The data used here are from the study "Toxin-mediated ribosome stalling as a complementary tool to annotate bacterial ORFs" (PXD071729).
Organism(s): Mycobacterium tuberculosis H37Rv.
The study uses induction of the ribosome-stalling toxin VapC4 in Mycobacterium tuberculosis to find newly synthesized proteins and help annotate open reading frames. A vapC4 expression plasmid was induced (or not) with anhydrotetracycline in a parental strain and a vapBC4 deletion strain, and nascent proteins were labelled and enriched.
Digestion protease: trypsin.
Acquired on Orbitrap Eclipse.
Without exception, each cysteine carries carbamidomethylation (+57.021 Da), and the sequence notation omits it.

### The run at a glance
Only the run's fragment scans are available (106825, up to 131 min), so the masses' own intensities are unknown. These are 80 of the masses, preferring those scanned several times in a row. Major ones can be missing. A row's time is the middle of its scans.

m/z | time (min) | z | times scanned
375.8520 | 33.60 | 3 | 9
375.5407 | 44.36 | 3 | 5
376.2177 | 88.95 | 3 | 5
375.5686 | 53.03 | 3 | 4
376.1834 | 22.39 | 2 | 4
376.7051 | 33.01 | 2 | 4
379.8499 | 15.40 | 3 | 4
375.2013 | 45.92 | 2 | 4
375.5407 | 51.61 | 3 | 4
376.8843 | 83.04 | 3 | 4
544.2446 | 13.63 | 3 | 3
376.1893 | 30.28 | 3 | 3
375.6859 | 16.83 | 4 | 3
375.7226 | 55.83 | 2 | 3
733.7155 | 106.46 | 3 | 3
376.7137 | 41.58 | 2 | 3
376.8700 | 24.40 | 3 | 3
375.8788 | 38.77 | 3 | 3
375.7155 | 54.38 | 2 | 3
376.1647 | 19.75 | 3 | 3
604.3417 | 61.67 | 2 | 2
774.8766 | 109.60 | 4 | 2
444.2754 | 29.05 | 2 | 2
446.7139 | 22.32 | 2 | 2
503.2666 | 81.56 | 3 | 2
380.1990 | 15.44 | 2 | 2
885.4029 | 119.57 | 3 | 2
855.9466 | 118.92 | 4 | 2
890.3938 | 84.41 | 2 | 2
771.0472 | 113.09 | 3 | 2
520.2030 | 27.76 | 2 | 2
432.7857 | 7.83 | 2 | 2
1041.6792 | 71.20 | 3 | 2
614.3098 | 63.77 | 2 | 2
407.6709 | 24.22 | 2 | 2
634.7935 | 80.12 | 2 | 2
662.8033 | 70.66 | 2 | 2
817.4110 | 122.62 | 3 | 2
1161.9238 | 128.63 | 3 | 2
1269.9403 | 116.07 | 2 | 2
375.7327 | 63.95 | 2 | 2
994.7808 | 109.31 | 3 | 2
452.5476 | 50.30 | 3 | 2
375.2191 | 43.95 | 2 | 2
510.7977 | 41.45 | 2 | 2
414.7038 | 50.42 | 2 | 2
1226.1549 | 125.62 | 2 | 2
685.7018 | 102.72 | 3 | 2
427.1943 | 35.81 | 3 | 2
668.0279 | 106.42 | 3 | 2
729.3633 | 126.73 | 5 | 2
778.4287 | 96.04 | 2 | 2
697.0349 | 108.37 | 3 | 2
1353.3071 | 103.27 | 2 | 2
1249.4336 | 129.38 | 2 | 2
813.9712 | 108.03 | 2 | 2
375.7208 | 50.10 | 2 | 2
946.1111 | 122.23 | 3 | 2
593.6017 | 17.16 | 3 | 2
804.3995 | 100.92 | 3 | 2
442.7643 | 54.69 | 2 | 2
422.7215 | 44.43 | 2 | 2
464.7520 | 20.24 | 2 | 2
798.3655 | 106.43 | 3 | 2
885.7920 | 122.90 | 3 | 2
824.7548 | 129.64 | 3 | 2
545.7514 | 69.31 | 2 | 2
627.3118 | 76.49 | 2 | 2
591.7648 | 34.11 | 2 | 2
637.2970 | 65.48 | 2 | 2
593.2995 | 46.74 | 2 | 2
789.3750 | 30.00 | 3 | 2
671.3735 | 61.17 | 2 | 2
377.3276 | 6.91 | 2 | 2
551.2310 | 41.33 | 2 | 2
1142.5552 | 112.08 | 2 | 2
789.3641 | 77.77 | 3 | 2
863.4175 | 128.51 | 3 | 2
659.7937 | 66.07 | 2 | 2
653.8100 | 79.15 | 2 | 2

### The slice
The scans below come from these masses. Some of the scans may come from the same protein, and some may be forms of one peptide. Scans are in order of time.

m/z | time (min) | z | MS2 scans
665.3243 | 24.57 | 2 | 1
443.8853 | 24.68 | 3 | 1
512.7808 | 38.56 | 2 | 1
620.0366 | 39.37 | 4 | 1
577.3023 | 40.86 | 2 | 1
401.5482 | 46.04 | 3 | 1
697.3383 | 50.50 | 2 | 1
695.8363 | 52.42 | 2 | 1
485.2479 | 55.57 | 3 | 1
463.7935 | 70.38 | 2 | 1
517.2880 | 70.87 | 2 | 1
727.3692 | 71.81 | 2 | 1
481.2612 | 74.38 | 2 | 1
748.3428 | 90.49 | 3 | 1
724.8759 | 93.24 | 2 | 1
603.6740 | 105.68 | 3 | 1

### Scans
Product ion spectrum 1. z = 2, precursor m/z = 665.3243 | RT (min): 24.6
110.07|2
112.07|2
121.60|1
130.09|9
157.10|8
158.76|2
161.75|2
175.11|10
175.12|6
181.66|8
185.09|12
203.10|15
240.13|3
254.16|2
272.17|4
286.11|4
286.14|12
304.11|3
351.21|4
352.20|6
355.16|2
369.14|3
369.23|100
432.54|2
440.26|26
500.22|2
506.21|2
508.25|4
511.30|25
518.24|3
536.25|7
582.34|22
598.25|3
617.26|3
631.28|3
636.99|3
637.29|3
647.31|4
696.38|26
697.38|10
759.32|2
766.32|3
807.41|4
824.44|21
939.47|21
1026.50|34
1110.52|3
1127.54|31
Peptide candidates:
- TTTSDQNAAAPPR (99%)
Fragment assignments: 175.12 (y1 +R), 272.17 (y2 +P), 369.23 (y3 +P), 440.26 (y4 +A), 511.30 (y5 +A), 582.34 (y6 +A), 696.38 (y7 +N), 824.44 (y8 +Q), 939.47 (y9 +D), 1026.50 (y10 +S), 1127.54 (y11 +T), 203.10 (b2 +TT), 506.21 (b5 +TSD), 351.21 (y3-H2O), 352.20 (y3-NH3), 807.41 (y8-NH3), 1110.52 (y11-NH3), 185.09 (b2-H2O), 286.14 (b3-H2O), 175.11 (a2), 240.13 (AAP internal), 286.11 (TSD-H2O internal), 304.11 (TSD internal)

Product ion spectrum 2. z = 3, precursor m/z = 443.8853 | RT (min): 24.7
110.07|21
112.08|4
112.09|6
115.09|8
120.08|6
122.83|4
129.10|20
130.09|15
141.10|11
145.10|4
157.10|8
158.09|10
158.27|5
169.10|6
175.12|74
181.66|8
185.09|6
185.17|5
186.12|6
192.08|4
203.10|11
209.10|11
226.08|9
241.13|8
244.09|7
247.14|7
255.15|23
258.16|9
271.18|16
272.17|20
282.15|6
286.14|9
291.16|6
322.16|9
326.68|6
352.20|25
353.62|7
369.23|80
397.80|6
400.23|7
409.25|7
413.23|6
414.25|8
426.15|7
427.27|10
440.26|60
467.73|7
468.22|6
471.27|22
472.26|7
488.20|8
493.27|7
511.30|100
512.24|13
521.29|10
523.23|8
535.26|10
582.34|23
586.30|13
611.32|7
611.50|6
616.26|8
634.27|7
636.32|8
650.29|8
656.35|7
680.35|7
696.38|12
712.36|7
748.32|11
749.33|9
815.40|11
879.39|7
Same neutral mass as scan 1, at another charge and at about the same time. Recurring here: that scan's b2, y1, y2, y3, y4, y5, y6 and y7.
Peptide candidates:
- TTTSDQNAAAPPR (99%)
Fragment assignments: 175.12 (y1 +R), 272.17 (y2 +P), 369.23 (y3 +P), 440.26 (y4 +A), 511.30 (y5 +A), 582.34 (y6 +A), 696.38 (y7 +N), 203.10 (b2 +TT), 634.27 (b6), 748.32 (b7 +N), 158.09 (y1-NH3), 255.15 (y2-NH3), 352.20 (y3-NH3), 185.09 (b2-H2O), 286.14 (b3-H2O), 488.20 (b5-H2O), 616.26 (b6-H2O), 141.10 (AP-CO internal), 169.10 (AP internal), 244.09 (DQ internal), 112.09 (Imm-R-NH3)

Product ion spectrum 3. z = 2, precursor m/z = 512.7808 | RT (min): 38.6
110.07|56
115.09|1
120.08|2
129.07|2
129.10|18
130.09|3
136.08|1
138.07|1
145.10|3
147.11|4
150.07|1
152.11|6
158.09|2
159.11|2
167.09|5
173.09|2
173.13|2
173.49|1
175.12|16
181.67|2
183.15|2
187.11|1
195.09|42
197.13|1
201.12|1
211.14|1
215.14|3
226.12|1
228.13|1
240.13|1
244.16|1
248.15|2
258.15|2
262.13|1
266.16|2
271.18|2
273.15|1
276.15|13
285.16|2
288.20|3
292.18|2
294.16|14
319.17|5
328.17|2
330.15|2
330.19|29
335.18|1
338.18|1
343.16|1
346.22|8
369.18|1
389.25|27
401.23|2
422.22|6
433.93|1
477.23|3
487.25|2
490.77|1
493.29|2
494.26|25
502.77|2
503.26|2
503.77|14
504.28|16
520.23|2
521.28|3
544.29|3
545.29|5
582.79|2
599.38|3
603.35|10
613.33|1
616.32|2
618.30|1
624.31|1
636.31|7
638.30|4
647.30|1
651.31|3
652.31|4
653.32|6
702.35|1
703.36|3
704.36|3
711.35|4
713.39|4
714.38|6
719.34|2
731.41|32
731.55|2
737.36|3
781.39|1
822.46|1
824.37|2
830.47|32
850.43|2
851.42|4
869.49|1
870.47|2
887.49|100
Peptide candidates:
- HGVQVDTLR (99%)
Fragment assignments: 175.12 (y1 +R), 288.20 (y2 +L), 389.25 (y3 +T), 504.28 (y4 +D), 603.35 (y5 +V), 731.41 (y6 +Q), 830.47 (y7 +V), 887.49 (y8 +G), 195.09 (b2 +HG), 294.16 (b3 +V), 422.22 (b4 +Q), 521.28 (b5 +V), 636.31 (b6 +D), 737.36 (b7 +T), 369.18 (b7^2), 850.43 (b8 +L), 158.09 (y1-NH3), 271.18 (y2-NH3), 487.25 (y4-NH3), 713.39 (y6-H2O), 714.38 (y6-NH3), 869.49 (y8-H2O), 870.47 (y8-NH3), 276.15 (b3-H2O), 618.30 (b6-H2O), 719.34 (b7-H2O), 167.09 (a2), 266.16 (a3), 493.29 (a5), 503.77 (prec-H2O^2), 197.13 (TL-H2O internal), 215.14 (TL internal), 228.13 (VQ internal), 285.16 (GVQ internal), 343.16 (QVD internal), 110.07 (Imm-H)

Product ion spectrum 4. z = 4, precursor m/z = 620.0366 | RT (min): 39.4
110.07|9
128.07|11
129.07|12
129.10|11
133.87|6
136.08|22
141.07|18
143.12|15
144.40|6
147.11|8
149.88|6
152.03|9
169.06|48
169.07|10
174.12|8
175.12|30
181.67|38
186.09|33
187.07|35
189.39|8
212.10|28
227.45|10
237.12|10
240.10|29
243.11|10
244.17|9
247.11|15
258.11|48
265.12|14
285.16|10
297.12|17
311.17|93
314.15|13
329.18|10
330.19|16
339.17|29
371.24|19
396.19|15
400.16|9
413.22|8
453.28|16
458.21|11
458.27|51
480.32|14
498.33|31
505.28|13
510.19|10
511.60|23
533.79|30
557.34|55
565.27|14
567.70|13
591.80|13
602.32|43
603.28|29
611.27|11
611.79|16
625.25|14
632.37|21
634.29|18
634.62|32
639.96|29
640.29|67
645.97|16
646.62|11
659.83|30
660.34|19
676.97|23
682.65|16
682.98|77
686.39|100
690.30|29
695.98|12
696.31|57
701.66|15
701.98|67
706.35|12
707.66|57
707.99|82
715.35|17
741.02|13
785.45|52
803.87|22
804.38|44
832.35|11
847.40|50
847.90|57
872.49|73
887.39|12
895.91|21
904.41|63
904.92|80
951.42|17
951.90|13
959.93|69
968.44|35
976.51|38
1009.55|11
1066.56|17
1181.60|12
Peptide candidates:
- EGAVGQQNSCQHDGHSVEVSPVR (99%)
Fragment assignments: 175.12 (y1 +R), 371.24 (y3 +PV), 458.27 (y4 +S), 557.34 (y5 +V), 686.39 (y6 +E), 785.45 (y7 +V), 872.49 (y8 +S), 1009.55 (y9 +H), 505.28 (y9^2), 1066.56 (y10 +G), 533.79 (y10^2), 1181.60 (y11 +D), 659.83 (y12^2 +H), 803.87 (y14^2 +CQ), 565.27 (y15^3 +S), 904.41 (y16^2 +N), 603.28 (y16^3), 968.44 (y17^2 +Q), 645.97 (y17^3), 707.66 (y19^3 +GQ), 187.07 (b2 +EG), 258.11 (b3 +A), 715.35 (y13-NH3^2), 895.91 (y16-NH3^2), 959.93 (y17-NH3^2), 169.06 (b2-H2O), 240.10 (b3-H2O), 339.17 (b4-H2O), 396.19 (b5-H2O), 951.90 (b18-H2O^2), 129.07 (GA internal), 186.09 (GQ internal), 243.11 (QN internal), 285.16 (VGQ internal), 314.15 (GQQ internal), 110.07 (Imm-H), 707.99 (y19^3+i), 904.92 (y16^2+i)

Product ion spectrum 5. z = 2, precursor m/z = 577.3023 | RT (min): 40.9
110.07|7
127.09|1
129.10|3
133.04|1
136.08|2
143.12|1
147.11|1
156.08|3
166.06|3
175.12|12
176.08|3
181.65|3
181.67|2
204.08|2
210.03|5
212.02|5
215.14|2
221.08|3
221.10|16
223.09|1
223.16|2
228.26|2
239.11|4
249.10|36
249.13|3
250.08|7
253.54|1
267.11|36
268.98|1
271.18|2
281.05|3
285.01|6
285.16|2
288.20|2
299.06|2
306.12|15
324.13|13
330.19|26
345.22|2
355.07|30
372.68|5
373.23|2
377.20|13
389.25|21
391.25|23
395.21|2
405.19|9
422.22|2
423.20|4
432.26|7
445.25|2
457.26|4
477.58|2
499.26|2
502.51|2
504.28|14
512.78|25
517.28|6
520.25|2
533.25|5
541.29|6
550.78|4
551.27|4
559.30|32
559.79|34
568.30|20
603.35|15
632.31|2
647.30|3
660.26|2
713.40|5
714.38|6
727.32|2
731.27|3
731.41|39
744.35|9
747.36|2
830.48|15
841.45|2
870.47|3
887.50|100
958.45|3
Against scan 3, this peptide measures about 129.04 Da heavier. Shared peaks include scan 3's y1, y2, y3, y4, y5, y6, y7 and y8. Moved by the same mass: that scan's b2 to 324.13 (b3 here), b3 to 423.20 (b4 here).
Peptide candidates:
- EHGVQVDTLR (99%)
Fragment assignments: 175.12 (y1 +R), 288.20 (y2 +L), 389.25 (y3 +T), 504.28 (y4 +D), 603.35 (y5 +V), 731.41 (y6 +Q), 830.48 (y7 +V), 887.50 (y8 +G), 512.78 (y9^2 +H), 267.11 (b2 +EH), 324.13 (b3 +G), 423.20 (b4 +V), 271.18 (y2-NH3), 713.40 (y6-H2O), 714.38 (y6-NH3), 870.47 (y8-NH3), 249.10 (b2-H2O), 306.12 (b3-H2O), 405.19 (b4-H2O), 533.25 (b5-H2O), 632.31 (b6-H2O), 239.11 (a2), 568.30 (prec-H2O^2), 215.14 (TL internal), 285.16 (GVQ internal), 110.07 (Imm-H)

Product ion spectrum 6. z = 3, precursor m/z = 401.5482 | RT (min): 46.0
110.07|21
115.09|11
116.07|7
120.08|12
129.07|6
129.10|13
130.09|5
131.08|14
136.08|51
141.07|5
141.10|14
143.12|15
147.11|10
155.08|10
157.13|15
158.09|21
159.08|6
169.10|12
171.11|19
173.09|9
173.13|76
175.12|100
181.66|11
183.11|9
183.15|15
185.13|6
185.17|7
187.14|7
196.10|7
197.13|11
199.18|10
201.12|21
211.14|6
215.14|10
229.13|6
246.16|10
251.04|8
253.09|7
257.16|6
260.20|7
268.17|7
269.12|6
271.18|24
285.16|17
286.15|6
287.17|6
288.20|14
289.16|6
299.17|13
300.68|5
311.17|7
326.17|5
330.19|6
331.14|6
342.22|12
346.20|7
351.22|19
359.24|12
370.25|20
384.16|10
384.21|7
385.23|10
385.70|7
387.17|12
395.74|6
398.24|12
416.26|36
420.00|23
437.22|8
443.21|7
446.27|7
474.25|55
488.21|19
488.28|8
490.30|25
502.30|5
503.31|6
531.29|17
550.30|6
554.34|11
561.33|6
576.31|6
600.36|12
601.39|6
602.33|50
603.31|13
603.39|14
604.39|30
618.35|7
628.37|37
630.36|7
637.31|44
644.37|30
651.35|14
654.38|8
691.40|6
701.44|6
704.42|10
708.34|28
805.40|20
Peptide candidates:
- VAGGIPAYGNQR (99%)
Fragment assignments: 175.12 (y1 +R), 474.25 (y4 +GNQ), 637.31 (y5 +Y), 708.34 (y6 +A), 805.40 (y7 +P), 171.11 (b2 +VA), 285.16 (b4 +GG), 398.24 (b5 +I), 158.09 (y1-NH3), 286.15 (y2-NH3), 143.12 (a2), 257.16 (a4), 370.25 (a5), 268.17 (GIP internal), 299.17 (AGGI internal), 136.08 (Imm-Y)

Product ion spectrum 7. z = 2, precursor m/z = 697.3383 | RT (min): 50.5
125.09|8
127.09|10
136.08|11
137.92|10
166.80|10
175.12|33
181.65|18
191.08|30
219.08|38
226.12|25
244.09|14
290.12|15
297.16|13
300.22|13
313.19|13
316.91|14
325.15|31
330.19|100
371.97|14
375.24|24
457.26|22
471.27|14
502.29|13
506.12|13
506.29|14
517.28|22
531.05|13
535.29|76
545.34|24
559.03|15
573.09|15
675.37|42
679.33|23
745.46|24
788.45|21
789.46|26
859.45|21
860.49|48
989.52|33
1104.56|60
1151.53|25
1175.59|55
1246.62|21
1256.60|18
Peptide candidates:
- M(ox)AADEDTVAVTVR (99%)
Fragment assignments: 175.12 (y1 +R), 375.24 (y3 +TV), 545.34 (y5 +AV), 745.46 (y7 +TV), 860.49 (y8 +D), 989.52 (y9 +E), 1104.56 (y10 +D), 1175.59 (y11 +A), 1246.62 (y12 +A), 219.08 (b2 +M(ox)A), 290.12 (b3 +A), 226.12 (b3-CH4SO), 191.08 (a2)

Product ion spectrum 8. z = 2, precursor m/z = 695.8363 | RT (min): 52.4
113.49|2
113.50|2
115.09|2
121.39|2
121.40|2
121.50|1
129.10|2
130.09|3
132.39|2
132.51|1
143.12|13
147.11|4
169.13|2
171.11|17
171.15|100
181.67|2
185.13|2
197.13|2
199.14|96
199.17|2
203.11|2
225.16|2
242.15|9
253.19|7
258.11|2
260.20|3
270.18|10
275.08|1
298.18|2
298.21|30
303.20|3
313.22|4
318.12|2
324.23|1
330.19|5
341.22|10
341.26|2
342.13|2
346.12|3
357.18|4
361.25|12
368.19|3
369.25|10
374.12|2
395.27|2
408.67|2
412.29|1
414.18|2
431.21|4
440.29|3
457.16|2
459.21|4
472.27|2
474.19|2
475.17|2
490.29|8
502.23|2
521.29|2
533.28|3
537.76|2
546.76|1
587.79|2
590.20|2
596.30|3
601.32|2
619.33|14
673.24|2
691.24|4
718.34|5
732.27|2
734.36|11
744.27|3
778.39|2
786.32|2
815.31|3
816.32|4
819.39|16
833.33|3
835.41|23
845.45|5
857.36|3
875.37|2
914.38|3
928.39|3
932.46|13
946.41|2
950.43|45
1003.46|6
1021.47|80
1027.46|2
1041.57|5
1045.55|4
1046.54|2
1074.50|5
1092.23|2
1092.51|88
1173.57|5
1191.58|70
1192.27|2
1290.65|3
Peptide candidates:
- AGGCLITGNEDGVK (90%)
Fragment assignments: 147.11 (y1 +K), 303.20 (y3 +GV), 718.34 (y7), 819.39 (y8 +T), 932.46 (y9 +I), 1045.55 (y10 +L), 346.12 (b4), 459.21 (b5 +L), 129.10 (y1-H2O), 130.09 (y1-NH3), 318.12 (a4), 431.21 (a5)

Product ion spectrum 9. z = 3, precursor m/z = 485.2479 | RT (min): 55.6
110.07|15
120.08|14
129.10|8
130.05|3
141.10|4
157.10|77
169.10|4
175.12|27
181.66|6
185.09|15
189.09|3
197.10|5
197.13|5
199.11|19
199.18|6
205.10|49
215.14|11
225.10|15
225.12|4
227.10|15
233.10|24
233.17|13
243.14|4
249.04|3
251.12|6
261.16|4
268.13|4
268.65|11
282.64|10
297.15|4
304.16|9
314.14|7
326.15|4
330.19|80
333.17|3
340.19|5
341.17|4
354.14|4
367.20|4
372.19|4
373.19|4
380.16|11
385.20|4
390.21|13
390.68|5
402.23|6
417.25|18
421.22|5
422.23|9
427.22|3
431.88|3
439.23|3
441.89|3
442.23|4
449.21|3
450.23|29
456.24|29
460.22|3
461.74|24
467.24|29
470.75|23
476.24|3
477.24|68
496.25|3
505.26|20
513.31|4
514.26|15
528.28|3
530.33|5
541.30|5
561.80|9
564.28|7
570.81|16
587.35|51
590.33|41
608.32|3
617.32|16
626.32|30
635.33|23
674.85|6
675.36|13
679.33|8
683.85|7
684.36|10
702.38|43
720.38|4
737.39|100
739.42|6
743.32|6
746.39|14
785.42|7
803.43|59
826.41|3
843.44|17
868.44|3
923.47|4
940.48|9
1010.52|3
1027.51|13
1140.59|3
Peptide candidates:
- SPELSHTDGLIER (99%)
Fragment assignments: 175.12 (y1 +R), 304.16 (y2 +E), 417.25 (y3 +I), 530.33 (y4 +L), 587.35 (y5 +G), 702.38 (y6 +D), 803.43 (y7 +T), 940.48 (y8 +H), 470.75 (y8^2), 1027.51 (y9 +S), 514.26 (y9^2), 1140.59 (y10 +L), 570.81 (y10^2), 635.33 (y11^2 +E), 683.85 (y12^2 +P), 456.24 (y12^3), 185.09 (b2 +SP), 314.14 (b3 +E), 427.22 (b4 +L), 326.15 (b6^2 +SH), 513.31 (y4-NH3), 684.36 (y6-H2O), 785.42 (y7-H2O), 923.47 (y8-NH3), 461.74 (y8-H2O^2), 505.26 (y9-H2O^2), 561.80 (y10-H2O^2), 626.32 (y11-H2O^2), 674.85 (y12-H2O^2), 157.10 (a2), 340.19 (PEL internal), 354.14 (HTD internal), 439.23 (LSHT internal), 564.28 (PELSH internal), 110.07 (Imm-H)

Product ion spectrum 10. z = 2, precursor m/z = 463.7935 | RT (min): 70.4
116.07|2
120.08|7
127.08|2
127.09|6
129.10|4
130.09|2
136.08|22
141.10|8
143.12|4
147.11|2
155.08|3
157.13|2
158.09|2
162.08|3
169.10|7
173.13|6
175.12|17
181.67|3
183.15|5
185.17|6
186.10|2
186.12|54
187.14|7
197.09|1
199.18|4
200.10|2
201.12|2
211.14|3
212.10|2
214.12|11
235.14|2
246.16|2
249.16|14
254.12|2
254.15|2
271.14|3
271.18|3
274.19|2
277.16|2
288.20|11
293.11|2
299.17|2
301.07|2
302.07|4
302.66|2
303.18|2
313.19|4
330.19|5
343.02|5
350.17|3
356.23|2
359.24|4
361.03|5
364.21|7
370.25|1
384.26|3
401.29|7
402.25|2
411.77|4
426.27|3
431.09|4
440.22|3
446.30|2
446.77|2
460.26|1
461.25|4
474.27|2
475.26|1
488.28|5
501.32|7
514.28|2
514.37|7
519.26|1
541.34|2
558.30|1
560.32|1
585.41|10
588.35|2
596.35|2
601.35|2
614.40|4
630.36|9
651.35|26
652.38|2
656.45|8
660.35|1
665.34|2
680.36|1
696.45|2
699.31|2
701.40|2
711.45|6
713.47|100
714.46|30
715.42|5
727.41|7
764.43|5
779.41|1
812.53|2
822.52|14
Peptide candidates:
- NVGAAILIR (99%)
Fragment assignments: 175.12 (y1 +R), 288.20 (y2 +I), 401.29 (y3 +L), 514.37 (y4 +I), 585.41 (y5 +A), 656.45 (y6 +A), 713.47 (y7 +G), 812.53 (y8 +V), 214.12 (b2 +NV), 271.14 (b3 +G), 158.09 (y1-NH3), 271.18 (y2-NH3), 384.26 (y3-NH3), 696.45 (y7-NH3), 197.09 (b2-NH3), 254.12 (b3-NH3), 186.12 (a2), 200.10 (GAA internal), 299.17 (VGAA internal), 313.19 (GAAI internal)
Probable co-eluting peptide: YLYEIAR, charge 2, m/z 464.25; its peaks: 246.16 (y2), 277.16 (b2), 359.24 (y3), 440.22 (b3), 488.28 (y4), 651.35 (y5), 764.43 (y6)

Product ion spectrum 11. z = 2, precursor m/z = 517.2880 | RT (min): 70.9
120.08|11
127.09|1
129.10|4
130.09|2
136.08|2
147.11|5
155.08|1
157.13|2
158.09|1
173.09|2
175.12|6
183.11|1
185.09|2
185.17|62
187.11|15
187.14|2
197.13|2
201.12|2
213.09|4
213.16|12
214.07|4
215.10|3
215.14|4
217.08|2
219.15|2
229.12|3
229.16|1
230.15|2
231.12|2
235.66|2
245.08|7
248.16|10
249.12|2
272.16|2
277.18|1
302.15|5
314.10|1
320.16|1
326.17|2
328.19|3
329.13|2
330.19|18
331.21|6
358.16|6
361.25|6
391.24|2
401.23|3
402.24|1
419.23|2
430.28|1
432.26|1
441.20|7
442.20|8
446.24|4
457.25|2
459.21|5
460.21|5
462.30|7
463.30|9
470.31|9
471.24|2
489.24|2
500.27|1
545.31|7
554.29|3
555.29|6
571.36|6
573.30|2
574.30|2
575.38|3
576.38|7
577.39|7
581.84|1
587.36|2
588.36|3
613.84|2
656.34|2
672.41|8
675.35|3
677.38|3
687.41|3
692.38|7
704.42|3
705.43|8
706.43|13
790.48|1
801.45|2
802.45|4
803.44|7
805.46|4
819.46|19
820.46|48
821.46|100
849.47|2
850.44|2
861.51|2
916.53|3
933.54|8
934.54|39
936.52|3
Peptide candidates:
- DVFTTPVVR (90%)
Fragment assignments: 175.12 (y1 +R), 470.31 (y4 +PVV), 235.66 (y4^2), 571.36 (y5 +T), 672.41 (y6 +T), 215.10 (b2 +DV), 158.09 (y1-NH3), 277.18 (y5-H2O^2), 802.45 (y7-NH3), 187.11 (a2), 120.08 (Imm-F)
Probable co-eluting peptide: VLDELTLTK, charge 2, m/z 516.30; its peaks: 147.11 (y1), 213.16 (b2), 248.16 (y2), 328.19 (b3), 361.25 (y3), 462.30 (y4), 575.38 (y5), 704.42 (y6)

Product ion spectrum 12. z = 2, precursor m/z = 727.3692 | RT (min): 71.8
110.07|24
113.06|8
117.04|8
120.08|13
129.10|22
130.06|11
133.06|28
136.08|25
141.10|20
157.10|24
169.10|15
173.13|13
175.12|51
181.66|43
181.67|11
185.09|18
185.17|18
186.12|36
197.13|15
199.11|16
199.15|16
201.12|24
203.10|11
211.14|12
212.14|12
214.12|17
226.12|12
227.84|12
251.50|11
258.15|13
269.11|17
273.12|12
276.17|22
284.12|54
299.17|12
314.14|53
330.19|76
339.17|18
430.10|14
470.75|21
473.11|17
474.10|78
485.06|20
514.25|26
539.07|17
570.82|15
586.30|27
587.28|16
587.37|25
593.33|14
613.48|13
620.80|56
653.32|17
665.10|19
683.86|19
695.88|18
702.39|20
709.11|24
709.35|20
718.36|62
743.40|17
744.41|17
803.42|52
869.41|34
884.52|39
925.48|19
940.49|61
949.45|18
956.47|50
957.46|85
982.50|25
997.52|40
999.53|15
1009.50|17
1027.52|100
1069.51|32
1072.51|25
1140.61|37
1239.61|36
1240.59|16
Same neutral mass as scan 9, at another charge, but 16 min later. Recurring here: that scan's y6, y7, y8, y8^2, y9, y10, y10^2 and y12^2.
Peptide candidates:
- SPELSHTDGLIER (99%)
Fragment assignments: 175.12 (y1 +R), 702.39 (y6), 803.42 (y7 +T), 940.49 (y8 +H), 470.75 (y8^2), 1027.52 (y9 +S), 1140.61 (y10 +L), 570.82 (y10^2), 683.86 (y12^2 +PE), 185.09 (b2 +SP), 314.14 (b3 +E), 514.25 (b5 +LS), 1009.50 (y9-H2O), 157.10 (a2), 718.36 (prec-H2O^2), 110.07 (Imm-H)

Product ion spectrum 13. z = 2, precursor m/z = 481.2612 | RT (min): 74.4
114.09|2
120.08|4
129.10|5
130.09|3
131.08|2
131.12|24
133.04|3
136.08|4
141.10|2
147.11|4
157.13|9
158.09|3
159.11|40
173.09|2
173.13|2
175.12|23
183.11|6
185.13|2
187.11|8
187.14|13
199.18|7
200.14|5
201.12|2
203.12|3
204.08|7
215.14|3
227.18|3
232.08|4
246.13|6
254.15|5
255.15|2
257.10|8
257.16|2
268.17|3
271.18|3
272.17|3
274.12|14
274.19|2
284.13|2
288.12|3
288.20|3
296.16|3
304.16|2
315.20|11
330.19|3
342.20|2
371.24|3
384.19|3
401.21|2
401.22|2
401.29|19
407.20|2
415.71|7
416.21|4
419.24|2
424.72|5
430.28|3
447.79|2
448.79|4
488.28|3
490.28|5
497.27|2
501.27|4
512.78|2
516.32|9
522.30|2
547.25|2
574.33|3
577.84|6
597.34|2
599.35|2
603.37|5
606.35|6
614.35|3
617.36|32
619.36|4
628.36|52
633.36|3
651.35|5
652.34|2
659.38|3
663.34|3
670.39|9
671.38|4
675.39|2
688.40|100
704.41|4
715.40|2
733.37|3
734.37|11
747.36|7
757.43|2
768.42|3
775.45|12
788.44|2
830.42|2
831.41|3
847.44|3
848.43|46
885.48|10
Peptide candidates:
- LCATDLLR (99%)
Fragment assignments: 175.12 (y1 +R), 288.20 (y2 +L), 401.29 (y3 +L), 516.32 (y4 +D), 617.36 (y5 +T), 688.40 (y6 +A), 848.43 (y7 +C), 424.72 (y7^2), 274.12 (b2 +LC), 158.09 (y1-NH3), 271.18 (y2-NH3), 599.35 (y5-H2O), 670.39 (y6-H2O), 830.42 (y7-H2O), 831.41 (y7-NH3), 415.71 (y7-H2O^2), 416.21 (y7-NH3^2), 246.13 (a2), 173.09 (AT internal), 199.18 (LL-CO internal), 204.08 (CA-CO internal), 227.18 (LL internal), 232.08 (CA internal), 288.12 (ATD internal), 342.20 (DLL internal), 401.21 (ATDL internal), 133.04 (Imm-C(cam))

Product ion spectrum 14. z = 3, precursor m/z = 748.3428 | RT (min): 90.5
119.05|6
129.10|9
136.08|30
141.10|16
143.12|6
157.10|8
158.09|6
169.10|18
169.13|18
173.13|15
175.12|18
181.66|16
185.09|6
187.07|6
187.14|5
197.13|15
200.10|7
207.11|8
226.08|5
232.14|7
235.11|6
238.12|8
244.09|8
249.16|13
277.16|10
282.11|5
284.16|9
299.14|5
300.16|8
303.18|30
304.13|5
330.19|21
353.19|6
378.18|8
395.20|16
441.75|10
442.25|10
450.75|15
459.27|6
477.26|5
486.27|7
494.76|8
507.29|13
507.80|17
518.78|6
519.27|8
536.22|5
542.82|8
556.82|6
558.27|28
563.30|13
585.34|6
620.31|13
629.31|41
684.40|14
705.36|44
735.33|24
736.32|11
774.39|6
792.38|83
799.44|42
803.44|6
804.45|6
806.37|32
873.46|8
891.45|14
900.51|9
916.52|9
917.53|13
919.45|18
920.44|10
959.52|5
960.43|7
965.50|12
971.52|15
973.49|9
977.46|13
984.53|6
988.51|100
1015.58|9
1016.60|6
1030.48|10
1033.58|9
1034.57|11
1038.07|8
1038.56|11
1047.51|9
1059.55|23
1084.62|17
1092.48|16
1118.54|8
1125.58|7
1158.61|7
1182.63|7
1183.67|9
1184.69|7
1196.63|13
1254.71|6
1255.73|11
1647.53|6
Peptide candidates:
- LYACSSLLNEDGQYAYYGR (99%)
Fragment assignments: 175.12 (y1 +R), 232.14 (y2 +G), 395.20 (y3 +Y), 558.27 (y4 +Y), 629.31 (y5 +A), 792.38 (y6 +Y), 920.44 (y7 +Q), 977.46 (y8 +G), 1092.48 (y9 +D), 277.16 (b2 +LY), 158.09 (y1-NH3), 378.18 (y3-NH3), 960.43 (y8-NH3), 249.16 (a2), 136.08 (Imm-Y)
Probable co-eluting peptide: SRLEVVDPSAAAQLADTTDQR, charge 3, m/z 748.38; its peaks: 303.18 (y2), 486.27 (b4), 585.34 (b5), 735.33 (y6), 799.44 (b7), 806.37 (y7), 919.45 (y8), 1047.51 (y9), 1196.63 (b12)

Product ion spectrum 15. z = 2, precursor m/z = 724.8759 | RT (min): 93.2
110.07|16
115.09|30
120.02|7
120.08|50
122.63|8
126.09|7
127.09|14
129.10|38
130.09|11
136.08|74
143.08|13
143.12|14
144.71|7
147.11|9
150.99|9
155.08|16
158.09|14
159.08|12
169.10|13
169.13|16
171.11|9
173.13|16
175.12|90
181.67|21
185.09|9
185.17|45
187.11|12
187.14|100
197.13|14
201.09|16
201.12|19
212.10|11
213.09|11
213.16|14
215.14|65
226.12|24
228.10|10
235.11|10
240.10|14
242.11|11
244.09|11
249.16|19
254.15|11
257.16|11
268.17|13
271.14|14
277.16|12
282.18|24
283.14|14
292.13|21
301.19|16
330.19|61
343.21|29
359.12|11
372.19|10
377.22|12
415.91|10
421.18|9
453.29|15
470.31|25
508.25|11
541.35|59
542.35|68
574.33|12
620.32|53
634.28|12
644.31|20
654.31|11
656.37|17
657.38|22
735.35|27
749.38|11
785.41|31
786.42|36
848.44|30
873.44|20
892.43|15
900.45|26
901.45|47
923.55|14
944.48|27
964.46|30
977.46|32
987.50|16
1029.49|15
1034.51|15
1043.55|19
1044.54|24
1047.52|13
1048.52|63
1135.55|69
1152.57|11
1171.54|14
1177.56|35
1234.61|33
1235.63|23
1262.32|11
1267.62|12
Peptide candidates:
- TLVSAELDGSLGMR (99%)
Fragment assignments: 175.12 (y1 +R), 620.32 (y6), 735.35 (y7 +D), 848.44 (y8 +L), 977.46 (y9 +E), 1048.52 (y10 +A), 1135.55 (y11 +S), 1234.61 (y12 +V), 215.14 (b2 +TL), 158.09 (y1-NH3), 197.13 (b2-H2O), 187.14 (a2)

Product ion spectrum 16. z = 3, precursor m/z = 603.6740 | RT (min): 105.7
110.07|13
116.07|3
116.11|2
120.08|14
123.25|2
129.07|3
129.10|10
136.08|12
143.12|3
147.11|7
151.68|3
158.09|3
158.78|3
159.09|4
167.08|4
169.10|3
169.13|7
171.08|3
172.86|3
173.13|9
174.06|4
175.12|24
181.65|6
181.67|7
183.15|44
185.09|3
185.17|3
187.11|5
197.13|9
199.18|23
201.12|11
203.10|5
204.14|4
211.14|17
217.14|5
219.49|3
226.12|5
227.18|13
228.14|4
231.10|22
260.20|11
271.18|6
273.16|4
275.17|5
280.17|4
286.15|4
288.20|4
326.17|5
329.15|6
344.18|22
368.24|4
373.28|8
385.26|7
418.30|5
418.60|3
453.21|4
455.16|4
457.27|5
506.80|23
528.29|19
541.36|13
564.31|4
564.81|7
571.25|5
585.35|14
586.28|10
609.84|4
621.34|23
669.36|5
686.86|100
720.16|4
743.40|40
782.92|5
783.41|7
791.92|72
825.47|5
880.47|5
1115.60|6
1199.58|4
Peptide candidates:
- ILPIMNDVASVDRPIR (99%)
Fragment assignments: 175.12 (y1 +R), 288.20 (y2 +I), 385.26 (y3 +P), 541.36 (y4 +R), 271.18 (y4^2), 457.27 (y8^2), 506.80 (y9^2 +V), 564.31 (y10^2 +D), 621.34 (y11^2 +N), 686.86 (y12^2 +M), 743.40 (y13^2 +I), 791.92 (y14^2 +P), 528.29 (y14^3), 227.18 (b2 +IL), 158.09 (y1-NH3), 782.92 (y14-H2O^2), 783.41 (y14-NH3^2), 199.18 (a2), 169.10 (SV-H2O internal), 183.15 (LP-CO internal), 187.11 (SV internal), 211.14 (LP internal), 329.15 (NDV internal), 571.25 (PIMND internal)

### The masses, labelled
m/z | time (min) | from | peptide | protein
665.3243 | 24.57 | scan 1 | TTTSDQNAAAPPR | Conserved protein (I6Y946)
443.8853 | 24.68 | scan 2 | TTTSDQNAAAPPR | Conserved protein (I6Y946)
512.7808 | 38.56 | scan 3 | HGVQVDTLR | Conserved protein (I6Y946)
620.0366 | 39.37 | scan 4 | EGAVGQQNSCQHDGHSVEVSPVR | pdtaS
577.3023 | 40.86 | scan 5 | EHGVQVDTLR | Conserved protein (I6Y946)
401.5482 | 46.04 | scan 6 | VAGGIPAYGNQR | Conserved protein (I6Y946)
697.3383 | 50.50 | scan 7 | M(ox)AADEDTVAVTVR | mtrB
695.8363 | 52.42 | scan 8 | AGGCLITGNEDGVK | Conserved protein (I6Y946)
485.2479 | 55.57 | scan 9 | SPELSHTDGLIER | Conserved protein (I6Y946)
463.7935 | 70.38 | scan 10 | NVGAAILIR | pdtaS
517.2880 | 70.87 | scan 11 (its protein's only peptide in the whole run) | DVFTTPVVR | Probable transcriptional regulatory protein (Probably TetR-family) (O53317) (rests on one peptide)
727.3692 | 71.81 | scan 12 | SPELSHTDGLIER | Conserved protein (I6Y946)
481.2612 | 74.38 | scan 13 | LCATDLLR | pdtaS
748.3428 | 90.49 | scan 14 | LYACSSLLNEDGQYAYYGR | Conserved protein (I6Y946)
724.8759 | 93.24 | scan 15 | TLVSAELDGSLGMR | pdtaS
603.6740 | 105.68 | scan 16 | ILPIMNDVASVDRPIR | pdtaS

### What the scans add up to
- Scans 1, 2, 3, 5, 6, 8, 9, 12 and 14: 7 peptides of Conserved protein (Rv0925c, I6Y946). These scans cover residues 2-14, 30-42, 49-58, 117-149 and 217-228 of its 245 residues.
- Scans 4, 10, 13, 15 and 16: 5 peptides of Sensor histidine kinase PdtaS (pdtaS, P9WGL5). These scans cover residues 95-117, 148-155, 271-279, 366-381 and 465-478 of its 501 residues.